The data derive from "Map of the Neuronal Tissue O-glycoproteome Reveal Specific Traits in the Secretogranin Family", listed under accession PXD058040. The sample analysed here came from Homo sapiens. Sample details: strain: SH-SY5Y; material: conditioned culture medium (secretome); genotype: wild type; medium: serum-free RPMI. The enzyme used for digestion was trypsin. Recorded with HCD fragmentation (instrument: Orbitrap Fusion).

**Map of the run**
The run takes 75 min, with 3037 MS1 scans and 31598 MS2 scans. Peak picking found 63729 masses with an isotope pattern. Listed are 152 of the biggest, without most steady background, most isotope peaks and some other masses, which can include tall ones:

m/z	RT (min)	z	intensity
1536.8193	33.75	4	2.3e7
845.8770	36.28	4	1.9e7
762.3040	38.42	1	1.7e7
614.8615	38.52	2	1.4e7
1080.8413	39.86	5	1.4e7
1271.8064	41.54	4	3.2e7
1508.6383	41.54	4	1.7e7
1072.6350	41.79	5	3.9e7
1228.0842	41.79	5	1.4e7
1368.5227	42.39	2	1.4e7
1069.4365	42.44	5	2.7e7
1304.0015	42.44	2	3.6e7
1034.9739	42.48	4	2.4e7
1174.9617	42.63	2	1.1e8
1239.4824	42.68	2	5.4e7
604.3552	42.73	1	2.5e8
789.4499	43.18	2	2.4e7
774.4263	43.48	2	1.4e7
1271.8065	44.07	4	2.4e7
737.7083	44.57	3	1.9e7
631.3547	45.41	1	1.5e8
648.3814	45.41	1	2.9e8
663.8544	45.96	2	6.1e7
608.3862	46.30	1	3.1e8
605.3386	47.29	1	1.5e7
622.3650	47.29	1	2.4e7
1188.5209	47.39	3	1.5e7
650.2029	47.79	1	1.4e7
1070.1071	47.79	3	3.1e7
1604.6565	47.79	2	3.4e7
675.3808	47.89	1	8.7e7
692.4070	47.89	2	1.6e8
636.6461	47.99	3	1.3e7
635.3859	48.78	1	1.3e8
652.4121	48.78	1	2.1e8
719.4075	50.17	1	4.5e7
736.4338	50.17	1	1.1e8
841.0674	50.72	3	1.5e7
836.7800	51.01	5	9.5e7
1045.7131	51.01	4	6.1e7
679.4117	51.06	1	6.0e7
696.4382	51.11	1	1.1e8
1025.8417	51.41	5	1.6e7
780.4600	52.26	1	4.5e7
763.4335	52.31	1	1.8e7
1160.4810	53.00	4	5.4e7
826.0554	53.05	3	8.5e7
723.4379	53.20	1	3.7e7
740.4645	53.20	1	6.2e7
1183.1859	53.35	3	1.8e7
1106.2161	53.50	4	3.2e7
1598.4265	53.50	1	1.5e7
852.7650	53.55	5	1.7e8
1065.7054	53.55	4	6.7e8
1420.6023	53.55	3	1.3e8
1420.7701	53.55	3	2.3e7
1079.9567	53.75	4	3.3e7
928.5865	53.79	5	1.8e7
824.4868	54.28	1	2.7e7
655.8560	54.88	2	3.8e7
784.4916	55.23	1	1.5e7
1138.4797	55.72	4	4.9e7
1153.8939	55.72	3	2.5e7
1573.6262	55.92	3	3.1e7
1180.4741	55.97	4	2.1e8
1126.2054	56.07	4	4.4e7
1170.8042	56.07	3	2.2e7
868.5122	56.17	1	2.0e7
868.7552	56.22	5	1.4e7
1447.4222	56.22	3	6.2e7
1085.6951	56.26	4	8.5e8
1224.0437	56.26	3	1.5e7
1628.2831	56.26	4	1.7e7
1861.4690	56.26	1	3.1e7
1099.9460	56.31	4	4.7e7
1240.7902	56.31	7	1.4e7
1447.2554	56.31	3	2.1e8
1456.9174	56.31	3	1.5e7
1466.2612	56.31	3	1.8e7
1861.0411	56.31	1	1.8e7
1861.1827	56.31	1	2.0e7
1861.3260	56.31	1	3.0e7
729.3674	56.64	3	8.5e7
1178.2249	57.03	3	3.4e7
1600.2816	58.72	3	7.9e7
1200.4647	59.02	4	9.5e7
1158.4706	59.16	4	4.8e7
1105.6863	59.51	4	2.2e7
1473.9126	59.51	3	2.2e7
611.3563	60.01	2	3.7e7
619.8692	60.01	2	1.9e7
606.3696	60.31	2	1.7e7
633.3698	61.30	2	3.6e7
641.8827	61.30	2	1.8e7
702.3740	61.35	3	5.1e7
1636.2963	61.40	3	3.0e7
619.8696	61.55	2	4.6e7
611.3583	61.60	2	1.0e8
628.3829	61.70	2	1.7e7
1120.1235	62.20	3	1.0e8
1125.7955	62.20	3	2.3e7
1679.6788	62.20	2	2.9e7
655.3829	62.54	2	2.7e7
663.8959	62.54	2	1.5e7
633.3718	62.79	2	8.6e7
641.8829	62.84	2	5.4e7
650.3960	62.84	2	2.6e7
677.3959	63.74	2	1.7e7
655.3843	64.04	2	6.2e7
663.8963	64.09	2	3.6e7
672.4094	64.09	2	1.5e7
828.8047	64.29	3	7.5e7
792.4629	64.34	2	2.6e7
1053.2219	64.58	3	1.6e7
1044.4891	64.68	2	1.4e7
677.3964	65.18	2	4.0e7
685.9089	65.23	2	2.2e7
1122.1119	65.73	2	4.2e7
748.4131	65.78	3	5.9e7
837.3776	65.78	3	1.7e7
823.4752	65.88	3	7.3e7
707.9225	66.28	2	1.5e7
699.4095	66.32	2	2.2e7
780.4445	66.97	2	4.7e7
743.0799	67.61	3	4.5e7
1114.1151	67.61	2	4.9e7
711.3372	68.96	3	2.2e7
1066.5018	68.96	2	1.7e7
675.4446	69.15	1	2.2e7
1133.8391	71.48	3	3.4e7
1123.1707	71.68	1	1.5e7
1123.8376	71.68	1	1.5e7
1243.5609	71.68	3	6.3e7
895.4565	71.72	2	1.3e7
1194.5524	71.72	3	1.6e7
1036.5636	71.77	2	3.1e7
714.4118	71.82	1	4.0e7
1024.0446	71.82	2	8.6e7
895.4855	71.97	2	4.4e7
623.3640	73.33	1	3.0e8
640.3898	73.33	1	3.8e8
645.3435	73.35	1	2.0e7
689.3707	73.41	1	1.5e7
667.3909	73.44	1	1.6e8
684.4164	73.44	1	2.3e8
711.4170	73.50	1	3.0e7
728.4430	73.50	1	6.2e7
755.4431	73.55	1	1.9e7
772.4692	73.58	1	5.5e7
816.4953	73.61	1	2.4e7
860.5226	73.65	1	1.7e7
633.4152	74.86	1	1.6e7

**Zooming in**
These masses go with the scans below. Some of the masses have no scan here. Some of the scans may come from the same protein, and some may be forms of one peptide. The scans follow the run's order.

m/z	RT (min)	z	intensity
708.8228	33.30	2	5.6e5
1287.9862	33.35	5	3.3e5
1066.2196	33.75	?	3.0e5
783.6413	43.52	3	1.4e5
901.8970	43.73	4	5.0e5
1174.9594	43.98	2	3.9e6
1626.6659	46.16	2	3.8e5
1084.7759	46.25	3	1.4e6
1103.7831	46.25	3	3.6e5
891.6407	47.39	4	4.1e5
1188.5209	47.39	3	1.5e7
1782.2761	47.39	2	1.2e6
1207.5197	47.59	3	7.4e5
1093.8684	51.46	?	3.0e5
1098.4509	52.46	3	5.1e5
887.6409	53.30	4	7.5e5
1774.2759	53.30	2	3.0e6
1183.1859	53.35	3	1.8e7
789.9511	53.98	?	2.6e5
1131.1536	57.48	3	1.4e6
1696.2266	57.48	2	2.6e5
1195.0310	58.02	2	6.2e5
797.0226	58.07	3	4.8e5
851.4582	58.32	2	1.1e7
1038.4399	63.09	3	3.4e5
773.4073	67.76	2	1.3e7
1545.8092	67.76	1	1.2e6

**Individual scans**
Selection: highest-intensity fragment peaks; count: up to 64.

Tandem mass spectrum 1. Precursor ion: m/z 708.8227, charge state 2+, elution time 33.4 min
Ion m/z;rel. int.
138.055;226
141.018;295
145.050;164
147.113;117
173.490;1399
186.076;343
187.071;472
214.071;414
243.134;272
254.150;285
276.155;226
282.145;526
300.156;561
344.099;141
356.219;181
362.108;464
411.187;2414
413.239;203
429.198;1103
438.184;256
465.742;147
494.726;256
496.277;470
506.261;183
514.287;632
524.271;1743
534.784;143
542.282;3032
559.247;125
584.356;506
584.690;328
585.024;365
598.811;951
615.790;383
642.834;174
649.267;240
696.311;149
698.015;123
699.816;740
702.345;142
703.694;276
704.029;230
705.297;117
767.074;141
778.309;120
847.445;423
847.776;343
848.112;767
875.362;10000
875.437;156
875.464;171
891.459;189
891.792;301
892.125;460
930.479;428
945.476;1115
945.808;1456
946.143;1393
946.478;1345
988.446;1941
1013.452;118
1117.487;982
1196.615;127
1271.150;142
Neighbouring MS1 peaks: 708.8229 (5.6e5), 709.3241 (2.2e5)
What each peak is:
* 147.113 = y1
* 187.071 = b2
* 243.134 = internal-LE
* 276.155 = y2
* 282.145 = b3-H2O
* 300.156 = b3
* 356.219 = internal-LEL
* 411.187 = b4-H2O
* 413.239 = internal-GLEL
* 429.198 = b4
* 438.184 = y7^2+
* 494.726 = y8^2+
* 514.287 = a5
* 524.271 = b5-H2O
* 542.282 = b5
* 559.247 = y9^2+
* 615.790 = y10^2+
* 649.267 = y5
* 699.816 = precursor-H2O^2+
* 778.309 = y6
* 875.362 = y7
* 988.446 = y8
* 1117.487 = y9
Sequence: EGLELPEDEEEK, almost certain

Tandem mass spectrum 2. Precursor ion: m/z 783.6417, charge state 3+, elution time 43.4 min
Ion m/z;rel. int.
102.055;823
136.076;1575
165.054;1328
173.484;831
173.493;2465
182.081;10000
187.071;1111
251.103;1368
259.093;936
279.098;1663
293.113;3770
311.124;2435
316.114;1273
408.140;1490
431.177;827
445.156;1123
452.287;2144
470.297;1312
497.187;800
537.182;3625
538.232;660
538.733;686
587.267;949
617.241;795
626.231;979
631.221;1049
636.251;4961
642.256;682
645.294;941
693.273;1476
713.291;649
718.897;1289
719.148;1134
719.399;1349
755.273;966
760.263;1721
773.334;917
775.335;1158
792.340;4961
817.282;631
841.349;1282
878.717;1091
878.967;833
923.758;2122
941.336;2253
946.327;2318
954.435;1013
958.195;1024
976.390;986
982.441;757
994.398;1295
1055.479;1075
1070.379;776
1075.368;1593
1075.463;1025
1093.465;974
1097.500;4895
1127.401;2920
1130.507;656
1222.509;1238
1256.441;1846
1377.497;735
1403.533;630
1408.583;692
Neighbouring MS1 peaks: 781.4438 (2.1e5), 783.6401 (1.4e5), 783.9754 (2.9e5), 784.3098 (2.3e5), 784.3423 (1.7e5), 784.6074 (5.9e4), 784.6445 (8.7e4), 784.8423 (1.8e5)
What each peak is:
* 102.055 = immonium E
* 136.076 = immonium Y
* 182.081 = y1
* 187.071 = internal-EG
* 251.103 = a2
* 259.093 = internal-EE
* 279.098 = b2
* 293.113 = y2-H2O
* 311.124 = y2
* 316.114 = internal-EGE
* 408.140 = b3
* 431.177 = internal-DSVE
* 445.156 = internal-EGEE
* 497.187 = y4
* 537.182 = b4
* 626.231 = y5
* 636.251 = b5
* 693.273 = b6
* 755.273 = y6
* 792.340 = b7
* 941.336 = y8
* 976.390 = b9-H2O
* 994.398 = b9
* 1070.379 = y9
* 1075.463 = b10-H2O
* 1093.465 = b10
* 1127.401 = y10
* 1222.509 = b11
* 1256.441 = y11
* 1408.583 = b13
Sequence: DYEEVGVDSVEGEGEEEGEEY, almost certain

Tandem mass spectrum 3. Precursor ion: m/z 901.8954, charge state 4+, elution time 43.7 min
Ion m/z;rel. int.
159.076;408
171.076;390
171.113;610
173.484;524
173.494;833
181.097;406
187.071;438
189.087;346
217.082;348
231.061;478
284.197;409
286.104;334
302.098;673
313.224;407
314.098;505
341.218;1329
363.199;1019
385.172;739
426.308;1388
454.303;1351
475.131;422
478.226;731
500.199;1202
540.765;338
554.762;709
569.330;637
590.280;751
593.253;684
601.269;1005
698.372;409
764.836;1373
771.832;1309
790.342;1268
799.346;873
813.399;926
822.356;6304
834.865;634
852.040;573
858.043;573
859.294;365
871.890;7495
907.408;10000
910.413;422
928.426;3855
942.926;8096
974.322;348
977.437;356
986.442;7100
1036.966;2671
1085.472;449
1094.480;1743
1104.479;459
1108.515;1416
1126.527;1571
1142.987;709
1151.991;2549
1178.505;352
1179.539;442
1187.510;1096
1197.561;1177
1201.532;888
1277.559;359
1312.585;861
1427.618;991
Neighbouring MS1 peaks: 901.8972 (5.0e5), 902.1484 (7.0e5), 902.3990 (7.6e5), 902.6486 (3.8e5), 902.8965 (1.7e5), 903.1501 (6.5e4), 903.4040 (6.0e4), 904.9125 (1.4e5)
What each peak is: no ion series assigned
Sequence: unassigned

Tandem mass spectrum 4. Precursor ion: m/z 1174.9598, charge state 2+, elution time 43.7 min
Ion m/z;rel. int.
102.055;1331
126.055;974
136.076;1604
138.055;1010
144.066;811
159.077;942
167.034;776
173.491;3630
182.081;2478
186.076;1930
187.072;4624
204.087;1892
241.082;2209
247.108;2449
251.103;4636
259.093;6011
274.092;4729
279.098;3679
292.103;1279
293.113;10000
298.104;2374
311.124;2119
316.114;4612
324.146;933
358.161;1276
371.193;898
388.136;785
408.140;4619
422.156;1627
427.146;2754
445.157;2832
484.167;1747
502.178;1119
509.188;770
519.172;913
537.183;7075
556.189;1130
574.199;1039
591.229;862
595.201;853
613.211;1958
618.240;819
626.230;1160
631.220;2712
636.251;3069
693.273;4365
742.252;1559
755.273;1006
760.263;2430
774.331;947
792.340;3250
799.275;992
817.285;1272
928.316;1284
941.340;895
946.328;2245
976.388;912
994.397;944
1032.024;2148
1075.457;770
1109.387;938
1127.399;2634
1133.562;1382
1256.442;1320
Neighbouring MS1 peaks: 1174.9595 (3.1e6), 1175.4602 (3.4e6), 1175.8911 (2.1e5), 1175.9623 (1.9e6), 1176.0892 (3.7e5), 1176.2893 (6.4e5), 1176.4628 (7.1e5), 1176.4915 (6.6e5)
Same neutral mass as scan 2, at another charge and at about the same time. The peaks in common include scan 2's b9, y1, y2, y5, y6, y8, y10 and y11.
What each peak is:
* 102.055 = immonium E
* 136.076 = immonium Y
* 159.077 = internal-EG-CO
* 182.081 = y1
* 187.072 = internal-EG
* 241.082 = internal-EE-H2O
* 251.103 = a2
* 259.093 = internal-EE
* 279.098 = b2
* 293.113 = y2-H2O
* 298.104 = internal-EGE-H2O
* 311.124 = y2
* 316.114 = internal-EGE
* 358.161 = internal-EEV
* 371.193 = internal-VGVD
* 388.136 = internal-EEE
* 408.140 = b3
* 422.156 = y3-H2O
* 445.157 = internal-EGEE
* 509.188 = a4
* 519.172 = b4-H2O
* 537.183 = b4
* 618.240 = b5-H2O
* 626.230 = y5
* 636.251 = b5
* 693.273 = b6
* 755.273 = y6
* 774.331 = b7-H2O
* 792.340 = b7
* 941.340 = y8
* 976.388 = b9-H2O
* 994.397 = b9
* 1075.457 = b10-H2O
* 1109.387 = y10-H2O
* 1127.399 = y10
* 1256.442 = y11
Sequence: DYEEVGVDSVEGEGEEEGEEY, almost certain

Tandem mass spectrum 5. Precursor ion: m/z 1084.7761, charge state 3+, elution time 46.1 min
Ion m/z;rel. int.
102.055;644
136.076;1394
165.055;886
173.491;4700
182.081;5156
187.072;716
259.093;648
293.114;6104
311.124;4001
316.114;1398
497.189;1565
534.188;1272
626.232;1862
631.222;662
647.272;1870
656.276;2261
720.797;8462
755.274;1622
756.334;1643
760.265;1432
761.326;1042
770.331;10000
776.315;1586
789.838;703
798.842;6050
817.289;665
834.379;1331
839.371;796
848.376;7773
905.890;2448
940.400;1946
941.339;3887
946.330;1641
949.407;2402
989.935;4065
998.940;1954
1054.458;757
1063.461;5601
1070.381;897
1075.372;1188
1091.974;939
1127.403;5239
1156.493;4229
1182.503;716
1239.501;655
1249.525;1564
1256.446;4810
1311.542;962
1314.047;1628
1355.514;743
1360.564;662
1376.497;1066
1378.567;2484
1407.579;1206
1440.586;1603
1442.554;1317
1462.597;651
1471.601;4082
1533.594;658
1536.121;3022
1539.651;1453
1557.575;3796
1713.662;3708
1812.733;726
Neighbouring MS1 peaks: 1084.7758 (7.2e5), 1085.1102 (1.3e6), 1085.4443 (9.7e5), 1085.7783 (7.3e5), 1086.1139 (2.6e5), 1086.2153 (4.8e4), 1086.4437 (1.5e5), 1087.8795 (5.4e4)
Compared with scan 4, this peptide measures about 903.40 Da heavier. Shared peaks include scan 4's y1, y2, y5, y6, y8, y10 and y11. Shifted by that mass: scan 4's b2 to 1182.503 (b10 here), b3 to 1311.542 (b11 here), b4 to 1440.586 (b12 here), b5 to 1539.651 (b13 here).
What each peak is:
* 102.055 = a1
* 136.076 = immonium Y
* 182.081 = y1
* 187.072 = internal-EG
* 259.093 = internal-EE
* 293.114 = y2-H2O
* 311.124 = y2
* 316.114 = internal-EGE
* 497.189 = y4
* 534.188 = b5
* 626.232 = y5
* 647.272 = b6
* 656.276 = b11^2+
* 720.797 = b12^2+
* 755.274 = y6
* 761.326 = b13-H2O^2+
* 770.331 = b13^2+
* 776.315 = b7
* 789.838 = b14-H2O^2+
* 798.842 = b14^2+
* 839.371 = b15-H2O^2+
* 848.376 = b15^2+
* 905.890 = b16^2+
* 940.400 = b17-H2O^2+
* 941.339 = y8
* 949.407 = b17^2+
* 989.935 = b18-H2O^2+
* 998.940 = b18^2+
* 1054.458 = b19-H2O^2+
* 1063.461 = b19^2+
* 1070.381 = y9
* 1091.974 = b20^2+
* 1127.403 = y10
* 1156.493 = b21^2+
* 1182.503 = b10
* 1249.525 = b23^2+
* 1256.446 = y11
* 1311.542 = b11
* 1314.047 = b24^2+
* 1355.514 = y12
* 1378.567 = b25^2+
* 1440.586 = b12
* 1442.554 = y13
* 1462.597 = b27-H2O^2+
* 1471.601 = b27^2+
* 1536.121 = b28^2+
* 1539.651 = b13
* 1557.575 = y14
* 1713.662 = y16
* 1812.733 = y17
Sequence: EDM[Oxidation]AALEKDYEEVGVDSVEGEGEEEGEEY, almost certain

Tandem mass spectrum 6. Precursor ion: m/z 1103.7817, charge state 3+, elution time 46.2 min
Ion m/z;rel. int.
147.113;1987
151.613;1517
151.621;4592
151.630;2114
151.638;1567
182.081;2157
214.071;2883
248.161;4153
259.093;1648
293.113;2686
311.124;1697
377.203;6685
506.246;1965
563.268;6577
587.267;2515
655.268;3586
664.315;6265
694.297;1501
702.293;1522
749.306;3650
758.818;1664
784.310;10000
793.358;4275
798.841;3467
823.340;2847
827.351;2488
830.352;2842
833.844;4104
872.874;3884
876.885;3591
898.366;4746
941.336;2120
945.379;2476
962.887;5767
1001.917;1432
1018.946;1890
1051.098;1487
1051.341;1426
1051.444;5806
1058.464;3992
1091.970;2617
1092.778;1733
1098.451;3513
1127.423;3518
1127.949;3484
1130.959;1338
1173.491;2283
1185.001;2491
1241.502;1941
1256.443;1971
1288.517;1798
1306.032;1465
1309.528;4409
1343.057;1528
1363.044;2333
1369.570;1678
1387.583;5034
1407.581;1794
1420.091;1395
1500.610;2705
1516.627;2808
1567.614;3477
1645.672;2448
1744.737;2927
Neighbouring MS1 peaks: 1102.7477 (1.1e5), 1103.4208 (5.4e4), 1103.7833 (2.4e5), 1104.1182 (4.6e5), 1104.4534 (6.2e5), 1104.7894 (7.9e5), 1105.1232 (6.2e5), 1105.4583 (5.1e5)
What each peak is: no ion series assigned
Sequence: no confident match

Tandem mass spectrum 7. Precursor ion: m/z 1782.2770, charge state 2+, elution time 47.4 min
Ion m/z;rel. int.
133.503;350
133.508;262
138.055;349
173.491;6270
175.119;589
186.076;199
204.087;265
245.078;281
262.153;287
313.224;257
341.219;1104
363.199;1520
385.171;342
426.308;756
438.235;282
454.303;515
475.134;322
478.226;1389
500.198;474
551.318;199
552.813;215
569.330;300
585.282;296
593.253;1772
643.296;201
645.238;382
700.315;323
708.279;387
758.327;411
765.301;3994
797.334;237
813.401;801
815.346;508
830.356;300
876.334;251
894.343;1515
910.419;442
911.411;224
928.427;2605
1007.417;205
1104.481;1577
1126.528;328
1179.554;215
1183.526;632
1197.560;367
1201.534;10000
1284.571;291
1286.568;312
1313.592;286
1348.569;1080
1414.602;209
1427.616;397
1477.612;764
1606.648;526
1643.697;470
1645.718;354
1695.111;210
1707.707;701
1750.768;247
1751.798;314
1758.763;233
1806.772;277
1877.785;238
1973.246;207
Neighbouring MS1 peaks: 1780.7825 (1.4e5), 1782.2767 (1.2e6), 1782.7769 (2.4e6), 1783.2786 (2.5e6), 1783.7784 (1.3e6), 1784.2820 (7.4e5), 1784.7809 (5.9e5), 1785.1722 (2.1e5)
What each peak is:
* 175.119 = y1
* 245.078 = internal-DE
* 262.153 = y2
* 313.224 = a4
* 341.219 = b4
* 363.199 = y3
* 385.171 = internal-DPTA
* 426.308 = a5
* 454.303 = b5
* 475.134 = internal-DEDD
* 478.226 = y4
* 500.198 = internal-PTADD
* 551.318 = b6-H2O
* 569.330 = b6
* 593.253 = y5
* 708.279 = y6
* 765.301 = y7
* 813.401 = b8
* 876.334 = y8-H2O
* 894.343 = y8
* 910.419 = b9-H2O
* 928.427 = b9
* 1104.481 = y10
* 1126.528 = b11
* 1179.554 = b12-H2O
* 1183.526 = y11-H2O
* 1197.560 = b12
* 1201.534 = y11
* 1284.571 = y12-CH4SO
* 1348.569 = y12
* 1427.616 = b14
* 1477.612 = y13
* 1606.648 = y14
* 1643.697 = y15-CH4SO
* 1707.707 = y15
* 1806.772 = y16
Sequence: LGLGIDEDDPTADDTSAAVTEEM[Oxidation]PPLEGDDDTSR, almost certain

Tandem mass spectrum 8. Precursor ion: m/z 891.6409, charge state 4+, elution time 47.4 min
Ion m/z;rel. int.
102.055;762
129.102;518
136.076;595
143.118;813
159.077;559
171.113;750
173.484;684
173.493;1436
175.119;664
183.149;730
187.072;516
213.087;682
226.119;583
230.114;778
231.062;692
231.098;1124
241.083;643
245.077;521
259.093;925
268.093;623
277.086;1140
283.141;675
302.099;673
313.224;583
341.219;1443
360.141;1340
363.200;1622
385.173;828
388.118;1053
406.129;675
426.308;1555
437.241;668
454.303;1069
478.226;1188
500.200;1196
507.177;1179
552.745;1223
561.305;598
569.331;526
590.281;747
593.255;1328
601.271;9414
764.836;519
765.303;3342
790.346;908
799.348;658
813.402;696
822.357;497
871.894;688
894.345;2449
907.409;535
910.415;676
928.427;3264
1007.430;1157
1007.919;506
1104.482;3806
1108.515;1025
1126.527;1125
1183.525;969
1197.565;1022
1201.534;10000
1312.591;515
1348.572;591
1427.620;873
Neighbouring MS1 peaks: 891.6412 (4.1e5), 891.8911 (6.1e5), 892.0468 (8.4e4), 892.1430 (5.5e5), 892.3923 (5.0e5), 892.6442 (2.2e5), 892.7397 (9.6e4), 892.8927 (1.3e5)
The same neutral mass as scan 7, at another charge and at about the same time. The peaks in common include scan 7's y3, y4, y5, y7, y8, y10, y11 and y12.
What each peak is:
* 102.055 = immonium E
* 143.118 = a2
* 159.077 = internal-SA
* 171.113 = b2
* 175.119 = y1
* 187.072 = internal-AD
* 213.087 = internal-DP
* 230.114 = internal-SAA
* 231.062 = internal-DD
* 231.098 = internal-TE
* 241.083 = internal-EE-H2O
* 245.077 = internal-DE
* 259.093 = internal-EE
* 277.086 = internal-EM[Oxidation]
* 302.099 = internal-ADD
* 313.224 = a4
* 341.219 = b4
* 360.141 = internal-TEE
* 363.200 = y3
* 385.173 = internal-DPTA
* 388.118 = internal-EEM[Oxidation]-H2O
* 406.129 = internal-EEM[Oxidation]
* 426.308 = a5
* 437.241 = internal-PPLE
* 454.303 = b5
* 478.226 = y4
* 500.200 = internal-PTADD
* 507.177 = internal-TEEM[Oxidation]
* 552.745 = y10^2+
* 569.331 = b6
* 593.255 = y5
* 601.271 = y11^2+
* 765.303 = y7
* 813.402 = b8
* 894.345 = y8
* 910.415 = b9-H2O
* 928.427 = b9
* 1007.430 = y9
* 1104.482 = y10
* 1108.515 = b11-H2O
* 1126.527 = b11
* 1183.525 = y11-H2O
* 1197.565 = b12
* 1201.534 = y11
* 1312.591 = b13
* 1348.572 = y12
* 1427.620 = b14
Sequence: LGLGIDEDDPTADDTSAAVTEEM[Oxidation]PPLEGDDDTSR, almost certain

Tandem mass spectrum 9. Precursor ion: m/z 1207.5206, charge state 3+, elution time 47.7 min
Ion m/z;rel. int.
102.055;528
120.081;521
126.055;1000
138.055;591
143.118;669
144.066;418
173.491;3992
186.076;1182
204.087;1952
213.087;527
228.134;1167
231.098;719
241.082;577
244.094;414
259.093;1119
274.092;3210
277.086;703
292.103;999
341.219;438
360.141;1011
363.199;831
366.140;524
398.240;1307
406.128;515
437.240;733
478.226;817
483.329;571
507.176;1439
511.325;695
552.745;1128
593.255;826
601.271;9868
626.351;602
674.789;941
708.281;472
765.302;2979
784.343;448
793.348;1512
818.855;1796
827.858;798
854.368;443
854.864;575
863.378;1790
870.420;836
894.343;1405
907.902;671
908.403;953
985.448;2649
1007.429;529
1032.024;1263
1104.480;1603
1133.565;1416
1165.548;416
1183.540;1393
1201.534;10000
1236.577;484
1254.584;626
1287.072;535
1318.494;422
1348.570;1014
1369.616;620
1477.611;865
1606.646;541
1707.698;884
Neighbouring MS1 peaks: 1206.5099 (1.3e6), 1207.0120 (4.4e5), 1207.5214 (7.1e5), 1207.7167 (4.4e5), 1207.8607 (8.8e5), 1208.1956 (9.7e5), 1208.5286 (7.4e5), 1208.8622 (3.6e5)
Against scan 7, this peptide measures about 57.00 Da heavier. The peaks in common include that scan's y7, y8, y10, y11, y12, y13, y14 and y15. Moved by the same mass: scan 7's b8 to 870.420, b9 to 985.448, b11 to 1183.540, b12 to 1254.584.
What each peak is:
* 102.055 = immonium E
* 143.118 = a1
* 213.087 = internal-DP
* 228.134 = b2
* 231.098 = internal-TE
* 241.082 = internal-EE-H2O
* 259.093 = internal-EE
* 277.086 = internal-EM[Oxidation]
* 341.219 = b3
* 360.141 = internal-TEE
* 363.199 = y3
* 398.240 = b4
* 406.128 = internal-EEM[Oxidation]
* 437.240 = internal-PPLE
* 478.226 = y4
* 483.329 = a5
* 507.176 = internal-TEEM[Oxidation]
* 511.325 = b5
* 552.745 = y10^2+
* 593.255 = y5
* 601.271 = y11^2+
* 626.351 = b6
* 674.789 = y12^2+
* 708.281 = y6
* 765.302 = y7
* 870.420 = b8
* 894.343 = y8
* 985.448 = b9
* 1007.429 = y9
* 1104.480 = y10
* 1165.548 = b11-H2O
* 1183.540 = b11
* 1201.534 = y11
* 1236.577 = b12-H2O
* 1254.584 = b12
* 1348.570 = y12
* 1369.616 = b13
* 1477.611 = y13
* 1606.646 = y14
* 1707.698 = y15
Sequence: [Carbamidomethyl]-LGLGIDEDDPTADDTSAAVTEEM[Oxidation]PPLEGDDDTSR, more likely than not

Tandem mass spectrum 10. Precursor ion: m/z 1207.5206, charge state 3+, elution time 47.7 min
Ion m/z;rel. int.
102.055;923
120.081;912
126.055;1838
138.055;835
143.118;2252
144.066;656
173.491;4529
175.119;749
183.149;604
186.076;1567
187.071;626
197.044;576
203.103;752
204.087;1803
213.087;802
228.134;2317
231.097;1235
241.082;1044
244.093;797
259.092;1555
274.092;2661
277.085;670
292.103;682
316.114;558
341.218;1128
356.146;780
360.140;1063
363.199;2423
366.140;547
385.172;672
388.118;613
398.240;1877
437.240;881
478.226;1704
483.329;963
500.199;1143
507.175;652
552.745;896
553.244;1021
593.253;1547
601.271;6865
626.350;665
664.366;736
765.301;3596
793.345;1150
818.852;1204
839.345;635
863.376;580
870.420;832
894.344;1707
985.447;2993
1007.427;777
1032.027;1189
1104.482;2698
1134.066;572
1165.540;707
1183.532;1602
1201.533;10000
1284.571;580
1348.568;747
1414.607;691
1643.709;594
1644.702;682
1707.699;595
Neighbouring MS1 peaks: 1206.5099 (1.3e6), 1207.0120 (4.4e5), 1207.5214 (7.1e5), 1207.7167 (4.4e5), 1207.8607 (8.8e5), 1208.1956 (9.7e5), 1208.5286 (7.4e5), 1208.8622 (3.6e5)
Relative to scan 7, the neutral mass is about 57.00 Da heavier. Shared peaks include that scan's y4, y5, y7, y8, y10, y11, y12 and y15. Shifted by that mass: that scan's b8 to 870.420, b9 to 985.447.
What each peak is:
* 102.055 = immonium E
* 143.118 = a1
* 175.119 = y1
* 187.071 = internal-AD
* 203.103 = internal-TE-CO
* 213.087 = internal-DP
* 228.134 = b2
* 231.097 = internal-TE
* 241.082 = internal-EE-H2O
* 259.092 = internal-EE
* 277.085 = internal-EM[Oxidation]
* 341.218 = b3
* 360.140 = internal-TEE
* 363.199 = y3
* 385.172 = internal-DPTA
* 398.240 = b4
* 437.240 = internal-PPLE
* 478.226 = y4
* 500.199 = internal-PTADD
* 507.175 = internal-TEEM[Oxidation]
* 552.745 = y10^2+
* 553.244 = y10^2+ isotope
* 593.253 = y5
* 601.271 = y11^2+
* 626.350 = b6
* 765.301 = y7
* 870.420 = b8
* 894.344 = y8
* 985.447 = b9
* 1007.427 = y9
* 1104.482 = y10
* 1165.540 = b11-H2O
* 1201.533 = y11
* 1284.571 = y12-CH4SO
* 1348.568 = y12
* 1643.709 = y15-CH4SO
* 1644.702 = y15-CH4SO isotope
* 1707.699 = y15
Sequence: [Carbamidomethyl]-LGLGIDEDDPTADDTSAAVTEEM[Oxidation]PPLEGDDDTSR, more likely than not

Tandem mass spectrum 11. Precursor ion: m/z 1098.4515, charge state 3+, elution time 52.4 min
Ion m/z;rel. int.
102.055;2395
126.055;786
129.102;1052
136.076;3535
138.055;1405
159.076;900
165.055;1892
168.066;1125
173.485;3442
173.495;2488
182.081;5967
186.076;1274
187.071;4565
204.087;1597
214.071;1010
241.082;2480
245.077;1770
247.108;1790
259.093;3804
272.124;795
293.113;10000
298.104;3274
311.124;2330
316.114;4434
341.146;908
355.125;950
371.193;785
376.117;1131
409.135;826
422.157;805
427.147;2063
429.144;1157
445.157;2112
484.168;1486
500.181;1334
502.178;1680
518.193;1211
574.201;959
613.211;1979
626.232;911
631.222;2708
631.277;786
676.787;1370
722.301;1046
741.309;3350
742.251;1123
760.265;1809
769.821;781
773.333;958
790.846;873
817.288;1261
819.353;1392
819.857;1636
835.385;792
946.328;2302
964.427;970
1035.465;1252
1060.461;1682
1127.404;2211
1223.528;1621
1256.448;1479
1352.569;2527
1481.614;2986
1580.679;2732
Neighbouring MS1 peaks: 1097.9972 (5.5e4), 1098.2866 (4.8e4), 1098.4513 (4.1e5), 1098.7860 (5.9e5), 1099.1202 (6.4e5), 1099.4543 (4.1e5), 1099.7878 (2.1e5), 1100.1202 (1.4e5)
Relative to scan 5, this peptide measures about 41.03 Da heavier. The peaks in common include that scan's y1, y2, y5, y10 and y11. Moved by the same mass, divided by the ion's charge: that scan's b10 to 1223.528, b11 to 1352.569, b11^2+ to 676.787, b12 to 1481.614, b12^2+ to 741.309.
What each peak is:
* 102.055 = a1
* 136.076 = immonium Y
* 159.076 = internal-EG-CO
* 182.081 = y1
* 187.071 = internal-EG
* 241.082 = internal-EE-H2O
* 245.077 = b2
* 259.093 = internal-EE
* 272.124 = internal-GVD
* 293.113 = y2-H2O
* 298.104 = internal-EGE-H2O
* 311.124 = y2
* 316.114 = internal-EGE
* 371.193 = internal-VGVD
* 376.117 = b3
* 422.157 = y3-H2O
* 429.144 = b4-H2O
* 445.157 = internal-EGEE
* 500.181 = b5-H2O
* 518.193 = b5
* 626.232 = y5
* 631.277 = b6
* 676.787 = b11^2+
* 741.309 = b12^2+
* 790.846 = b13^2+
* 819.353 = b14^2+
* 819.857 = b14^2+ isotope
* 1060.461 = b9
* 1127.404 = y10
* 1223.528 = b10
* 1256.448 = y11
* 1352.569 = b11
* 1481.614 = b12
* 1580.679 = b13
Sequence: EDMAALEK[Carbamidomethyl]DYEEVGVDSVEGEGEEEGEEY, about even; alternatively EDMAALE[Carbamidomethyl]KDYEEVGVDSVEGEGEEEGEEY, less likely; alternatively EDMAALEKD[Carbamidomethyl]YEEVGVDSVEGEGEEEGEEY, less likely
Localization is not certain.

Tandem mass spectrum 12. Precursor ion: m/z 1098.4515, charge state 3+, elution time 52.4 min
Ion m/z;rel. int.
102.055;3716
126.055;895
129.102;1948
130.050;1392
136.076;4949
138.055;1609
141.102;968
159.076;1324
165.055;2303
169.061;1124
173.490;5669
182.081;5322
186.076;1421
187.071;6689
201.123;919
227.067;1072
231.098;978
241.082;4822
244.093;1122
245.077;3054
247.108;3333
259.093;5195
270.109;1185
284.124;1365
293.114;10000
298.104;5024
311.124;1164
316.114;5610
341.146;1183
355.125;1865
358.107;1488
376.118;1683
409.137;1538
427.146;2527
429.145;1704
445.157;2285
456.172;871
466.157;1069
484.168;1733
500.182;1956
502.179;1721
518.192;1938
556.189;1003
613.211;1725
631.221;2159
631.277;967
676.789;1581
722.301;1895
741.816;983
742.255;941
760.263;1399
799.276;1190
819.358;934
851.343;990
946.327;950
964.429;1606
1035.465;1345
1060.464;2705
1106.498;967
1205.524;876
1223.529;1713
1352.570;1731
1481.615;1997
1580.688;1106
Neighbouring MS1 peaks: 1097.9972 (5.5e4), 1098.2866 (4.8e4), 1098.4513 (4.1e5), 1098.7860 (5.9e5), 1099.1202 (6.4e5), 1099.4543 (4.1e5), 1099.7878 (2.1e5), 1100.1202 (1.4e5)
What each peak is:
* 102.055 = a1
* 136.076 = immonium Y
* 182.081 = y1
* 227.067 = b2-H2O
* 244.093 = internal-GEG
* 245.077 = b2
* 293.114 = y2-H2O
* 298.104 = internal-EGE-H2O
* 311.124 = y2
* 316.114 = internal-EGE
* 358.107 = b3-H2O
* 376.118 = b3
* 429.145 = b4-H2O
* 445.157 = internal-EGEE
* 500.182 = b5-H2O
* 518.192 = b5
* 631.277 = b6
* 676.789 = b11^2+
* 819.358 = b14^2+
* 1060.464 = b9
* 1205.524 = b22^2+
* 1223.529 = b10
* 1352.570 = b11
* 1481.615 = b12
* 1580.688 = b13
Sequence: EDMAALEK[Carbamidomethyl]DYEEVGVDSVEGEGEEEGEEY, less likely

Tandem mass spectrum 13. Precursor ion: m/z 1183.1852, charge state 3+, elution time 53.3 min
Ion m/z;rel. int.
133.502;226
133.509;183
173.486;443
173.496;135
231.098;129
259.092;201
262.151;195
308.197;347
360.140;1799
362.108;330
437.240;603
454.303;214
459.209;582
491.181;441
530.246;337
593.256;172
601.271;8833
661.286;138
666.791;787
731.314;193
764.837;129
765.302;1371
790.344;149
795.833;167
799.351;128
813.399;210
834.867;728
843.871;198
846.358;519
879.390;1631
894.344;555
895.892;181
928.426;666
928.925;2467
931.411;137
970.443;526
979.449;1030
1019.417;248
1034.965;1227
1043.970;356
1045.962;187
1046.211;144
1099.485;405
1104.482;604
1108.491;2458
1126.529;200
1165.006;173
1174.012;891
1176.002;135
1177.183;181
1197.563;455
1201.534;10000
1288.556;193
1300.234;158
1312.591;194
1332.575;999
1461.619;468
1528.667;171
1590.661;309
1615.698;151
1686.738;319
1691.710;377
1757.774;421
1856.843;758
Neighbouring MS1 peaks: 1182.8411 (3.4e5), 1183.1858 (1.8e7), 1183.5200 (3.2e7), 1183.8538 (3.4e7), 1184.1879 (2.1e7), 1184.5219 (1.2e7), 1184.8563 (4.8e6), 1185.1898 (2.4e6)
Compared with scan 8, this peptide measures about 16.00 Da lighter. Recurring here: that scan's b12, b13, y5, y7, y8, y10, y11 and y11^2+. Moved by the same mass: that scan's y12 to 1332.575.
What each peak is:
* 231.098 = internal-TE
* 259.092 = internal-EE
* 262.151 = y2
* 308.197 = internal-PPL
* 360.140 = internal-TEE
* 437.240 = internal-PPLE
* 454.303 = b5
* 459.209 = internal-VTEE
* 491.181 = internal-TEEM
* 593.256 = y5
* 601.271 = y11^2+
* 666.791 = y12^2+
* 731.314 = y13^2+
* 765.302 = y7
* 795.833 = y14^2+
* 813.399 = b8
* 846.358 = y15^2+
* 894.344 = y8
* 895.892 = y16^2+
* 928.426 = b9
* 931.411 = y17^2+
* 1104.482 = y10
* 1126.529 = b11
* 1176.002 = y22^2+
* 1177.183 = precursor-H2O^3+
* 1197.563 = b12
* 1201.534 = y11
* 1312.591 = b13
* 1332.575 = y12
* 1461.619 = y13
* 1528.667 = b15
* 1590.661 = y14
* 1615.698 = b16
* 1686.738 = b17
* 1691.710 = y15
* 1757.774 = b18
* 1856.843 = b19
Sequence: LGLGIDEDDPTADDTSAAVTEEMPPLEGDDDTSR, almost certain

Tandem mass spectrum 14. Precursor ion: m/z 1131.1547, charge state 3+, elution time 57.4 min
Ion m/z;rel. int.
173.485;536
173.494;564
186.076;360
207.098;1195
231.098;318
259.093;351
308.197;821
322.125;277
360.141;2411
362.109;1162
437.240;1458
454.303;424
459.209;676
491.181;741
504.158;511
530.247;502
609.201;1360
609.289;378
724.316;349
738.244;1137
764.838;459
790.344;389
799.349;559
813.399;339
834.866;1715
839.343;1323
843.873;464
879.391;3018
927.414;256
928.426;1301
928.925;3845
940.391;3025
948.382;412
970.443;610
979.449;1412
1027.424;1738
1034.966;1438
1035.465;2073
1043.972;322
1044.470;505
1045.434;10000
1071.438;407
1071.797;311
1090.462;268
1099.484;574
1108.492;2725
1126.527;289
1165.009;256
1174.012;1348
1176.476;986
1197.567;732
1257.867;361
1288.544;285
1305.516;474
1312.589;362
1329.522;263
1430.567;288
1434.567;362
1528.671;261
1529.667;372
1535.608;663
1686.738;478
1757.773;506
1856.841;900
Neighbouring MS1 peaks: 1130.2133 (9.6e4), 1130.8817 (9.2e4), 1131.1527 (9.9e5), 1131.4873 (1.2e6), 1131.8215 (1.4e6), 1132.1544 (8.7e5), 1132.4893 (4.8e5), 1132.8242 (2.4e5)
Relative to scan 13, the neutral mass is about 156.09 Da lighter. The peaks in common include that scan's b9, b11, b12, b13, b15, b17, b18 and b19. Shifted by that mass: scan 13's y7 to 609.201 (y6 here), y8 to 738.244 (y7 here), y10 to 948.382 (y9 here), y11 to 1045.434 (y10 here), y12 to 1176.476 (y11 here).
What each peak is:
* 207.098 = y2
* 308.197 = internal-PPL
* 322.125 = y3
* 360.141 = internal-TEE
* 437.240 = internal-PPLE
* 454.303 = b5
* 459.209 = internal-VTEE
* 491.181 = internal-TEEM
* 609.201 = y6
* 609.289 = internal-PPLEGD
* 738.244 = y7
* 813.399 = b8
* 928.426 = b9
* 948.382 = y9
* 1027.424 = y10-H2O
* 1045.434 = y10
* 1126.527 = b11
* 1176.476 = y11
* 1197.567 = b12
* 1305.516 = y12
* 1312.589 = b13
* 1434.567 = y13
* 1528.671 = b15
* 1529.667 = b15 isotope
* 1535.608 = y14
* 1686.738 = b17
* 1757.773 = b18
* 1856.841 = b19
Sequence: LGLGIDEDDPTADDTSAAVTEEMPPLEGDDDTS, almost certain

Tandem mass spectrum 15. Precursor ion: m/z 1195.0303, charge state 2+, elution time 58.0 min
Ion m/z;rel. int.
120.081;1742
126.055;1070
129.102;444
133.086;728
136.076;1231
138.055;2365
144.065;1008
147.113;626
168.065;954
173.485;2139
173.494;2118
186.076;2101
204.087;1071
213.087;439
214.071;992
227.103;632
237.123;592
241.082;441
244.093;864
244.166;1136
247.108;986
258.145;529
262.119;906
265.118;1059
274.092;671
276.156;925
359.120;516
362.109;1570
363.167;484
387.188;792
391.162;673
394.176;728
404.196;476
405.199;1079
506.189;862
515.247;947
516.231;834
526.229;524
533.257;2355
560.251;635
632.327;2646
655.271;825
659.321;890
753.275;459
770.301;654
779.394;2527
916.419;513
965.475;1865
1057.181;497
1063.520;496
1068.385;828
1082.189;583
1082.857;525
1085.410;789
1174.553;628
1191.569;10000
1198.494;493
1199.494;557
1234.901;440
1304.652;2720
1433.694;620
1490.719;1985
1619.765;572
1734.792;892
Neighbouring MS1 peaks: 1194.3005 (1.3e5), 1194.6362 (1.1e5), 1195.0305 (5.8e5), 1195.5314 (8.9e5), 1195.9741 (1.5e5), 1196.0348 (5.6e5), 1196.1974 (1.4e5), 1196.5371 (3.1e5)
What each peak is:
* 120.081 = immonium F
* 129.102 = y1-H2O
* 136.076 = immonium Y
* 147.113 = y1
* 227.103 = internal-PE
* 237.123 = a2
* 244.093 = internal-NE
* 247.108 = b2-H2O
* 258.145 = y2-H2O
* 262.119 = internal-FN
* 265.118 = b2
* 276.156 = y2
* 359.120 = internal-NED
* 363.167 = internal-TFN
* 387.188 = y3-H2O
* 391.162 = internal-FNE
* 394.176 = b3-H2O
* 405.199 = y3
* 506.189 = internal-FNED
* 515.247 = y4-H2O
* 516.231 = y4-NH3
* 526.229 = b4
* 533.257 = y4
* 560.251 = internal-PEWF
* 632.327 = y5
* 655.271 = b5
* 659.321 = internal-PEWFV
* 753.275 = b6-NH3
* 770.301 = b6
* 779.394 = y6
* 965.475 = y7
* 1068.385 = b9-NH3
* 1085.410 = b9
* 1174.553 = y9-NH3
* 1191.569 = y9
* 1198.494 = b10
* 1199.494 = b10 isotope
* 1304.652 = y10
* 1433.694 = y11
* 1490.719 = y12
* 1619.765 = y13
* 1734.792 = y14
Sequence: YTFNEDEGELPEWFVQEEK, almost certain

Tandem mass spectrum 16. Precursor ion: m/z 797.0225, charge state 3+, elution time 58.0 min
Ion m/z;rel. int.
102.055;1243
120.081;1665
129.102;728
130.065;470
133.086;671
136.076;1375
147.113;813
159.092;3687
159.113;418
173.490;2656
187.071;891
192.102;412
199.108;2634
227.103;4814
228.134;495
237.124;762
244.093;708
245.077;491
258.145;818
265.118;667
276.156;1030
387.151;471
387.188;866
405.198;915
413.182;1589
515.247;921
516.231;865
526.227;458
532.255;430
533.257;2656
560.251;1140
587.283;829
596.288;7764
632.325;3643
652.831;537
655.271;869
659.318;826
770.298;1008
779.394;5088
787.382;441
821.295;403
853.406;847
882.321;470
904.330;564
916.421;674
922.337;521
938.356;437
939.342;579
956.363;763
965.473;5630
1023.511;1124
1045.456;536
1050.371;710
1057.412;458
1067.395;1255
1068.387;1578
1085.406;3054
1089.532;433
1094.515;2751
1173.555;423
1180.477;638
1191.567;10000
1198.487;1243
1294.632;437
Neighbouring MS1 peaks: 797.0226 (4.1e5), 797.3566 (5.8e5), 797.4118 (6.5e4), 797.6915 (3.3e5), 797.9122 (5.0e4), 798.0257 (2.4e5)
The same neutral mass as scan 15, in a different charge state and at about the same time. The peaks in common include scan 15's y1, y2, y3, y4, y5, y6, y7 and y9.
What each peak is:
* 102.055 = immonium E
* 120.081 = immonium F
* 129.102 = y1-H2O
* 136.076 = immonium Y
* 147.113 = y1
* 159.092 = immonium W
* 187.071 = internal-EG
* 199.108 = internal-PE-CO
* 227.103 = internal-PE
* 228.134 = internal-VQ
* 237.124 = a2
* 244.093 = internal-NE
* 245.077 = internal-ED
* 258.145 = y2-H2O
* 265.118 = b2
* 276.156 = y2
* 387.151 = internal-QEE
* 387.188 = y3-H2O
* 405.198 = y3
* 413.182 = internal-PEW
* 515.247 = y4-H2O
* 516.231 = y4-NH3
* 526.227 = b4
* 533.257 = y4
* 560.251 = internal-PEWF
* 587.283 = y9-H2O^2+
* 596.288 = y9^2+
* 632.325 = y5
* 652.831 = y10^2+
* 655.271 = b5
* 659.318 = internal-PEWFV
* 770.298 = b6
* 779.394 = y6
* 787.382 = internal-PEWFVQ
* 882.321 = b7-NH3
* 938.356 = b8-H2O
* 939.342 = b8-NH3
* 956.363 = b8
* 965.473 = y7
* 1057.412 = a9
* 1067.395 = b9-H2O
* 1068.387 = b9-NH3
* 1085.406 = b9
* 1094.515 = y8
* 1173.555 = y9-H2O
* 1180.477 = b10-H2O
* 1191.567 = y9
* 1198.487 = b10
Sequence: YTFNEDEGELPEWFVQEEK, almost certain

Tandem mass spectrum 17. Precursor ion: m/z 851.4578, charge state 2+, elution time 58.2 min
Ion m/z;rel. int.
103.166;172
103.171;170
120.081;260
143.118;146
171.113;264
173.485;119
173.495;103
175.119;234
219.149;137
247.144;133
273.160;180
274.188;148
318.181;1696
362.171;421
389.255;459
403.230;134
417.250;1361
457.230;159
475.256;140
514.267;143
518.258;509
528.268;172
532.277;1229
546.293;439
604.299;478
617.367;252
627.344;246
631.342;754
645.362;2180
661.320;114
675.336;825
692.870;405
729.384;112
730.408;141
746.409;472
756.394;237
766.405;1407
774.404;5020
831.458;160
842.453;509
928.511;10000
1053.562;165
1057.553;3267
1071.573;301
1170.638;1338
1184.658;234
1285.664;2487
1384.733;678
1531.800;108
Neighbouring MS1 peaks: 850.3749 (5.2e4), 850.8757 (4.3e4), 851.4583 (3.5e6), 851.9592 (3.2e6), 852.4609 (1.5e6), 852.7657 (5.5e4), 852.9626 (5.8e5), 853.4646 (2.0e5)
What each peak is:
* 120.081 = immonium F
* 143.118 = a2
* 171.113 = b2
* 175.119 = y1
* 219.149 = internal-VF-CO
* 247.144 = internal-VF
* 274.188 = y2
* 318.181 = b3
* 362.171 = internal-FVD
* 389.255 = a4
* 403.230 = y3
* 417.250 = b4
* 457.230 = internal-VDLE
* 475.256 = internal-FVDL
* 514.267 = b5-H2O
* 518.258 = y4
* 532.277 = b5
* 617.367 = a6
* 631.342 = y5
* 645.362 = b6
* 692.870 = y12^2+
* 730.408 = y6
* 746.409 = a7
* 756.394 = b7-H2O
* 766.405 = y13^2+
* 774.404 = b7
* 831.458 = y7
* 842.453 = precursor-H2O^2+
* 928.511 = y8
* 1053.562 = b10-H2O
* 1057.553 = y9
* 1071.573 = b10
* 1170.638 = y10
* 1184.658 = b11
* 1285.664 = y11
* 1384.733 = y12
* 1531.800 = y13
Sequence: AVFVDLEPTVIDEVR, almost certain

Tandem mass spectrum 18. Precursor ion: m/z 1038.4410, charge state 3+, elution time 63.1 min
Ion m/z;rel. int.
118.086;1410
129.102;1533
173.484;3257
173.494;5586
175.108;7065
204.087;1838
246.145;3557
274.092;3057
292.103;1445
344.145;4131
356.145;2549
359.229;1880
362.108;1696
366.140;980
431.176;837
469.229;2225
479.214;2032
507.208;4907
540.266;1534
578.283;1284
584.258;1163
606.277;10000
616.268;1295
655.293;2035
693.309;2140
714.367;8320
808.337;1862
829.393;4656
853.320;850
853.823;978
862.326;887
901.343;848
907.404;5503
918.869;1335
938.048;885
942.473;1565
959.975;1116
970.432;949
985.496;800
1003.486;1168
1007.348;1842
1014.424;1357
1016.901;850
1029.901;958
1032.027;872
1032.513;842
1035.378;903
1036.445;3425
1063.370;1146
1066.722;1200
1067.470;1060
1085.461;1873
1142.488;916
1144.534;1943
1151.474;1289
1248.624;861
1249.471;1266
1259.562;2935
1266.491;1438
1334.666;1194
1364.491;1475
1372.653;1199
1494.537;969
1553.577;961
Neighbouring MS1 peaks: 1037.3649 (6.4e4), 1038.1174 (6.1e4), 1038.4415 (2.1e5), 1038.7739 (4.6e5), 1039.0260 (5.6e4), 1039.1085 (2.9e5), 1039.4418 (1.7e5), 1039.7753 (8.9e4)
What each peak is:
* 118.086 = y1
* 175.108 = y2
* 246.145 = y3
* 344.145 = b3
* 356.145 = internal-PEE
* 359.229 = y4
* 431.176 = internal-SDVE
* 469.229 = internal-PEEL
* 479.214 = a4
* 507.208 = b4
* 540.266 = internal-PEELA
* 578.283 = a5
* 606.277 = b5
* 693.309 = b6
* 714.367 = y7
* 808.337 = b7
* 829.393 = y8
* 907.404 = b8
* 942.473 = y9
* 1036.445 = b9
* 1144.534 = y11
* 1151.474 = b10
* 1259.562 = y12
* 1266.491 = b11
* 1372.653 = y13
* 1553.577 = b14
Sequence: DDIYVSDVEDDGDDTSLDSDLDPEELAGV, almost certain

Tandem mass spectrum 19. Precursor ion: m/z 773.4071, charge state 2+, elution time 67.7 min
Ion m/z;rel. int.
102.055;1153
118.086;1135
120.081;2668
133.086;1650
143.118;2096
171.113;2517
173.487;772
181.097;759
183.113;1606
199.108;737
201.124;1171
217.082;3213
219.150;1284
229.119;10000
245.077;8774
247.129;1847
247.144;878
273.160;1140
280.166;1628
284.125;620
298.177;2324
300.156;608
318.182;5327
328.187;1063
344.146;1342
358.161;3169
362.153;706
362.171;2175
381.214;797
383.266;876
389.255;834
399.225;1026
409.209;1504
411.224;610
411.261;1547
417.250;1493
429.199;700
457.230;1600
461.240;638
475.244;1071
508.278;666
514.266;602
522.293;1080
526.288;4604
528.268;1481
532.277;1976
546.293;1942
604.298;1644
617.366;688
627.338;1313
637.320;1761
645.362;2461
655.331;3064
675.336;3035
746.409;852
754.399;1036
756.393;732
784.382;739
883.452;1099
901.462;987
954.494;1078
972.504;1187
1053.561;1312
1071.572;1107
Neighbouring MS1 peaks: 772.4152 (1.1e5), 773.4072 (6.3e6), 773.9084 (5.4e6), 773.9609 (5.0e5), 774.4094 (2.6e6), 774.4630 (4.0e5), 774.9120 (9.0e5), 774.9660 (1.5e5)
Relative to scan 17, the neutral mass is about 156.10 Da lighter. Shared peaks include scan 17's b2, b3, b4, b5, b6 and b10. Shifted by that mass: that scan's y2 to 118.086 (y1 here), y3 to 247.129 (y2 here), y4 to 362.153 (y3 here), y5 to 475.244 (y4 here).
What each peak is:
* 102.055 = immonium E
* 118.086 = y1
* 120.081 = immonium F
* 143.118 = a2
* 171.113 = b2
* 181.097 = internal-PT-H2O
* 183.113 = internal-TV-H2O
* 199.108 = internal-PT
* 201.124 = internal-TV
* 217.082 = internal-DE-CO
* 219.150 = internal-VF-CO
* 229.119 = y2-H2O
* 245.077 = internal-DE
* 247.129 = y2
* 247.144 = internal-VF
* 280.166 = internal-PTV-H2O
* 298.177 = internal-PTV
* 318.182 = b3
* 328.187 = internal-VDL
* 344.146 = y3-H2O
* 358.161 = internal-DLE
* 362.153 = y3
* 362.171 = internal-FVD
* 389.255 = a4
* 411.261 = internal-PTVI
* 417.250 = b4
* 457.230 = y4-H2O
* 461.240 = internal-VFVD
* 475.244 = y4
* 514.266 = b5-H2O
* 526.288 = internal-PTVID
* 532.277 = b5
* 617.366 = a6
* 645.362 = b6
* 655.331 = internal-PTVIDE
* 754.399 = y7-H2O
* 756.393 = b7-H2O
* 954.494 = b9-H2O
* 972.504 = b9
* 1053.561 = b10-H2O
* 1071.572 = b10
Sequence: AVFVDLEPTVIDEV, almost certain

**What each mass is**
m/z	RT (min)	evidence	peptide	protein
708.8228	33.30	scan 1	EGLELPEDEEEK	HSP90AA1 (or a close relative)
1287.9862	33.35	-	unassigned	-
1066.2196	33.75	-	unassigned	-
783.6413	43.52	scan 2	DYEEVGVDSVEGEGEEEGEEY	TUBA1A (or a close relative)
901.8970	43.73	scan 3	unassigned	-
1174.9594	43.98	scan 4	DYEEVGVDSVEGEGEEEGEEY	TUBA1A (or a close relative)
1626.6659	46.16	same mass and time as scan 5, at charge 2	EDM[Oxidation]AALEKDYEEVGVDSVEGEGEEEGEEY	TUBA1A (or a close relative)
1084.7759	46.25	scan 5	EDM[Oxidation]AALEKDYEEVGVDSVEGEGEEEGEEY	TUBA1A (or a close relative)
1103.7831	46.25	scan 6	unassigned	-
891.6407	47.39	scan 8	LGLGIDEDDPTADDTSAAVTEEM[Oxidation]PPLEGDDDTSR	HSP90AA1
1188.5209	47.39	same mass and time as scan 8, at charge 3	LGLGIDEDDPTADDTSAAVTEEM[Oxidation]PPLEGDDDTSR	HSP90AA1
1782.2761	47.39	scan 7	LGLGIDEDDPTADDTSAAVTEEM[Oxidation]PPLEGDDDTSR	HSP90AA1
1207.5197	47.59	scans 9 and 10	[Carbamidomethyl]-LGLGIDEDDPTADDTSAAVTEEM[Oxidation]PPLEGDDDTSR (uncertain)	HSP90AA1, if the peptide is right
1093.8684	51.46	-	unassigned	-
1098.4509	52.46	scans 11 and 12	EDMAALEK[Carbamidomethyl]DYEEVGVDSVEGEGEEEGEEY (uncertain)	TUBA1A (or a close relative), if the peptide is right
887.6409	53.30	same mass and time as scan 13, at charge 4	LGLGIDEDDPTADDTSAAVTEEMPPLEGDDDTSR	HSP90AA1
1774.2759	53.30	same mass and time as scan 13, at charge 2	LGLGIDEDDPTADDTSAAVTEEMPPLEGDDDTSR	HSP90AA1
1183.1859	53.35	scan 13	LGLGIDEDDPTADDTSAAVTEEMPPLEGDDDTSR	HSP90AA1
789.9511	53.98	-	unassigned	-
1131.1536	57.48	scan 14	LGLGIDEDDPTADDTSAAVTEEMPPLEGDDDTS	HSP90AA1
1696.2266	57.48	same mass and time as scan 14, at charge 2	LGLGIDEDDPTADDTSAAVTEEMPPLEGDDDTS	HSP90AA1
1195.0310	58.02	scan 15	YTFNEDEGELPEWFVQEEK	FTSJ3
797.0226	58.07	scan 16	YTFNEDEGELPEWFVQEEK	FTSJ3
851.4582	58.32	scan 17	AVFVDLEPTVIDEVR	TUBA1A (or a close relative)
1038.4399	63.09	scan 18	DDIYVSDVEDDGDDTSLDSDLDPEELAGV	FTSJ3
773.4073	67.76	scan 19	AVFVDLEPTVIDEV	TUBA1A (or a close relative)
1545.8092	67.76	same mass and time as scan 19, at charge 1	AVFVDLEPTVIDEV	TUBA1A (or a close relative)

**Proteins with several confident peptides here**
- Scans 1, 7, 8, 13 and 14: 3 peptides of Heat shock protein HSP 90-alpha (HSP90AA1, P07900). These scans cover residues 547-558 and 694-727 of its 732 residues. 1 of the peptides could also come from a close relative. Scans 9 and 10 may belong here too.
- Scans 2, 4, 5, 17 and 19: 4 peptides of Tubulin alpha-1A chain (TUBA1A, Q71U36). These scans cover residues 65-79 and 423-451 of its 451 residues. Each could also come from a close relative. Scans 11 and 12 may belong here too.
- Scans 15, 16 and 18: 2 peptides of pre-rRNA 2'-O-ribose RNA methyltransferase FTSJ3 (FTSJ3, Q8IY81). These scans cover residues 453-481 and 692-710 of its 847 residues.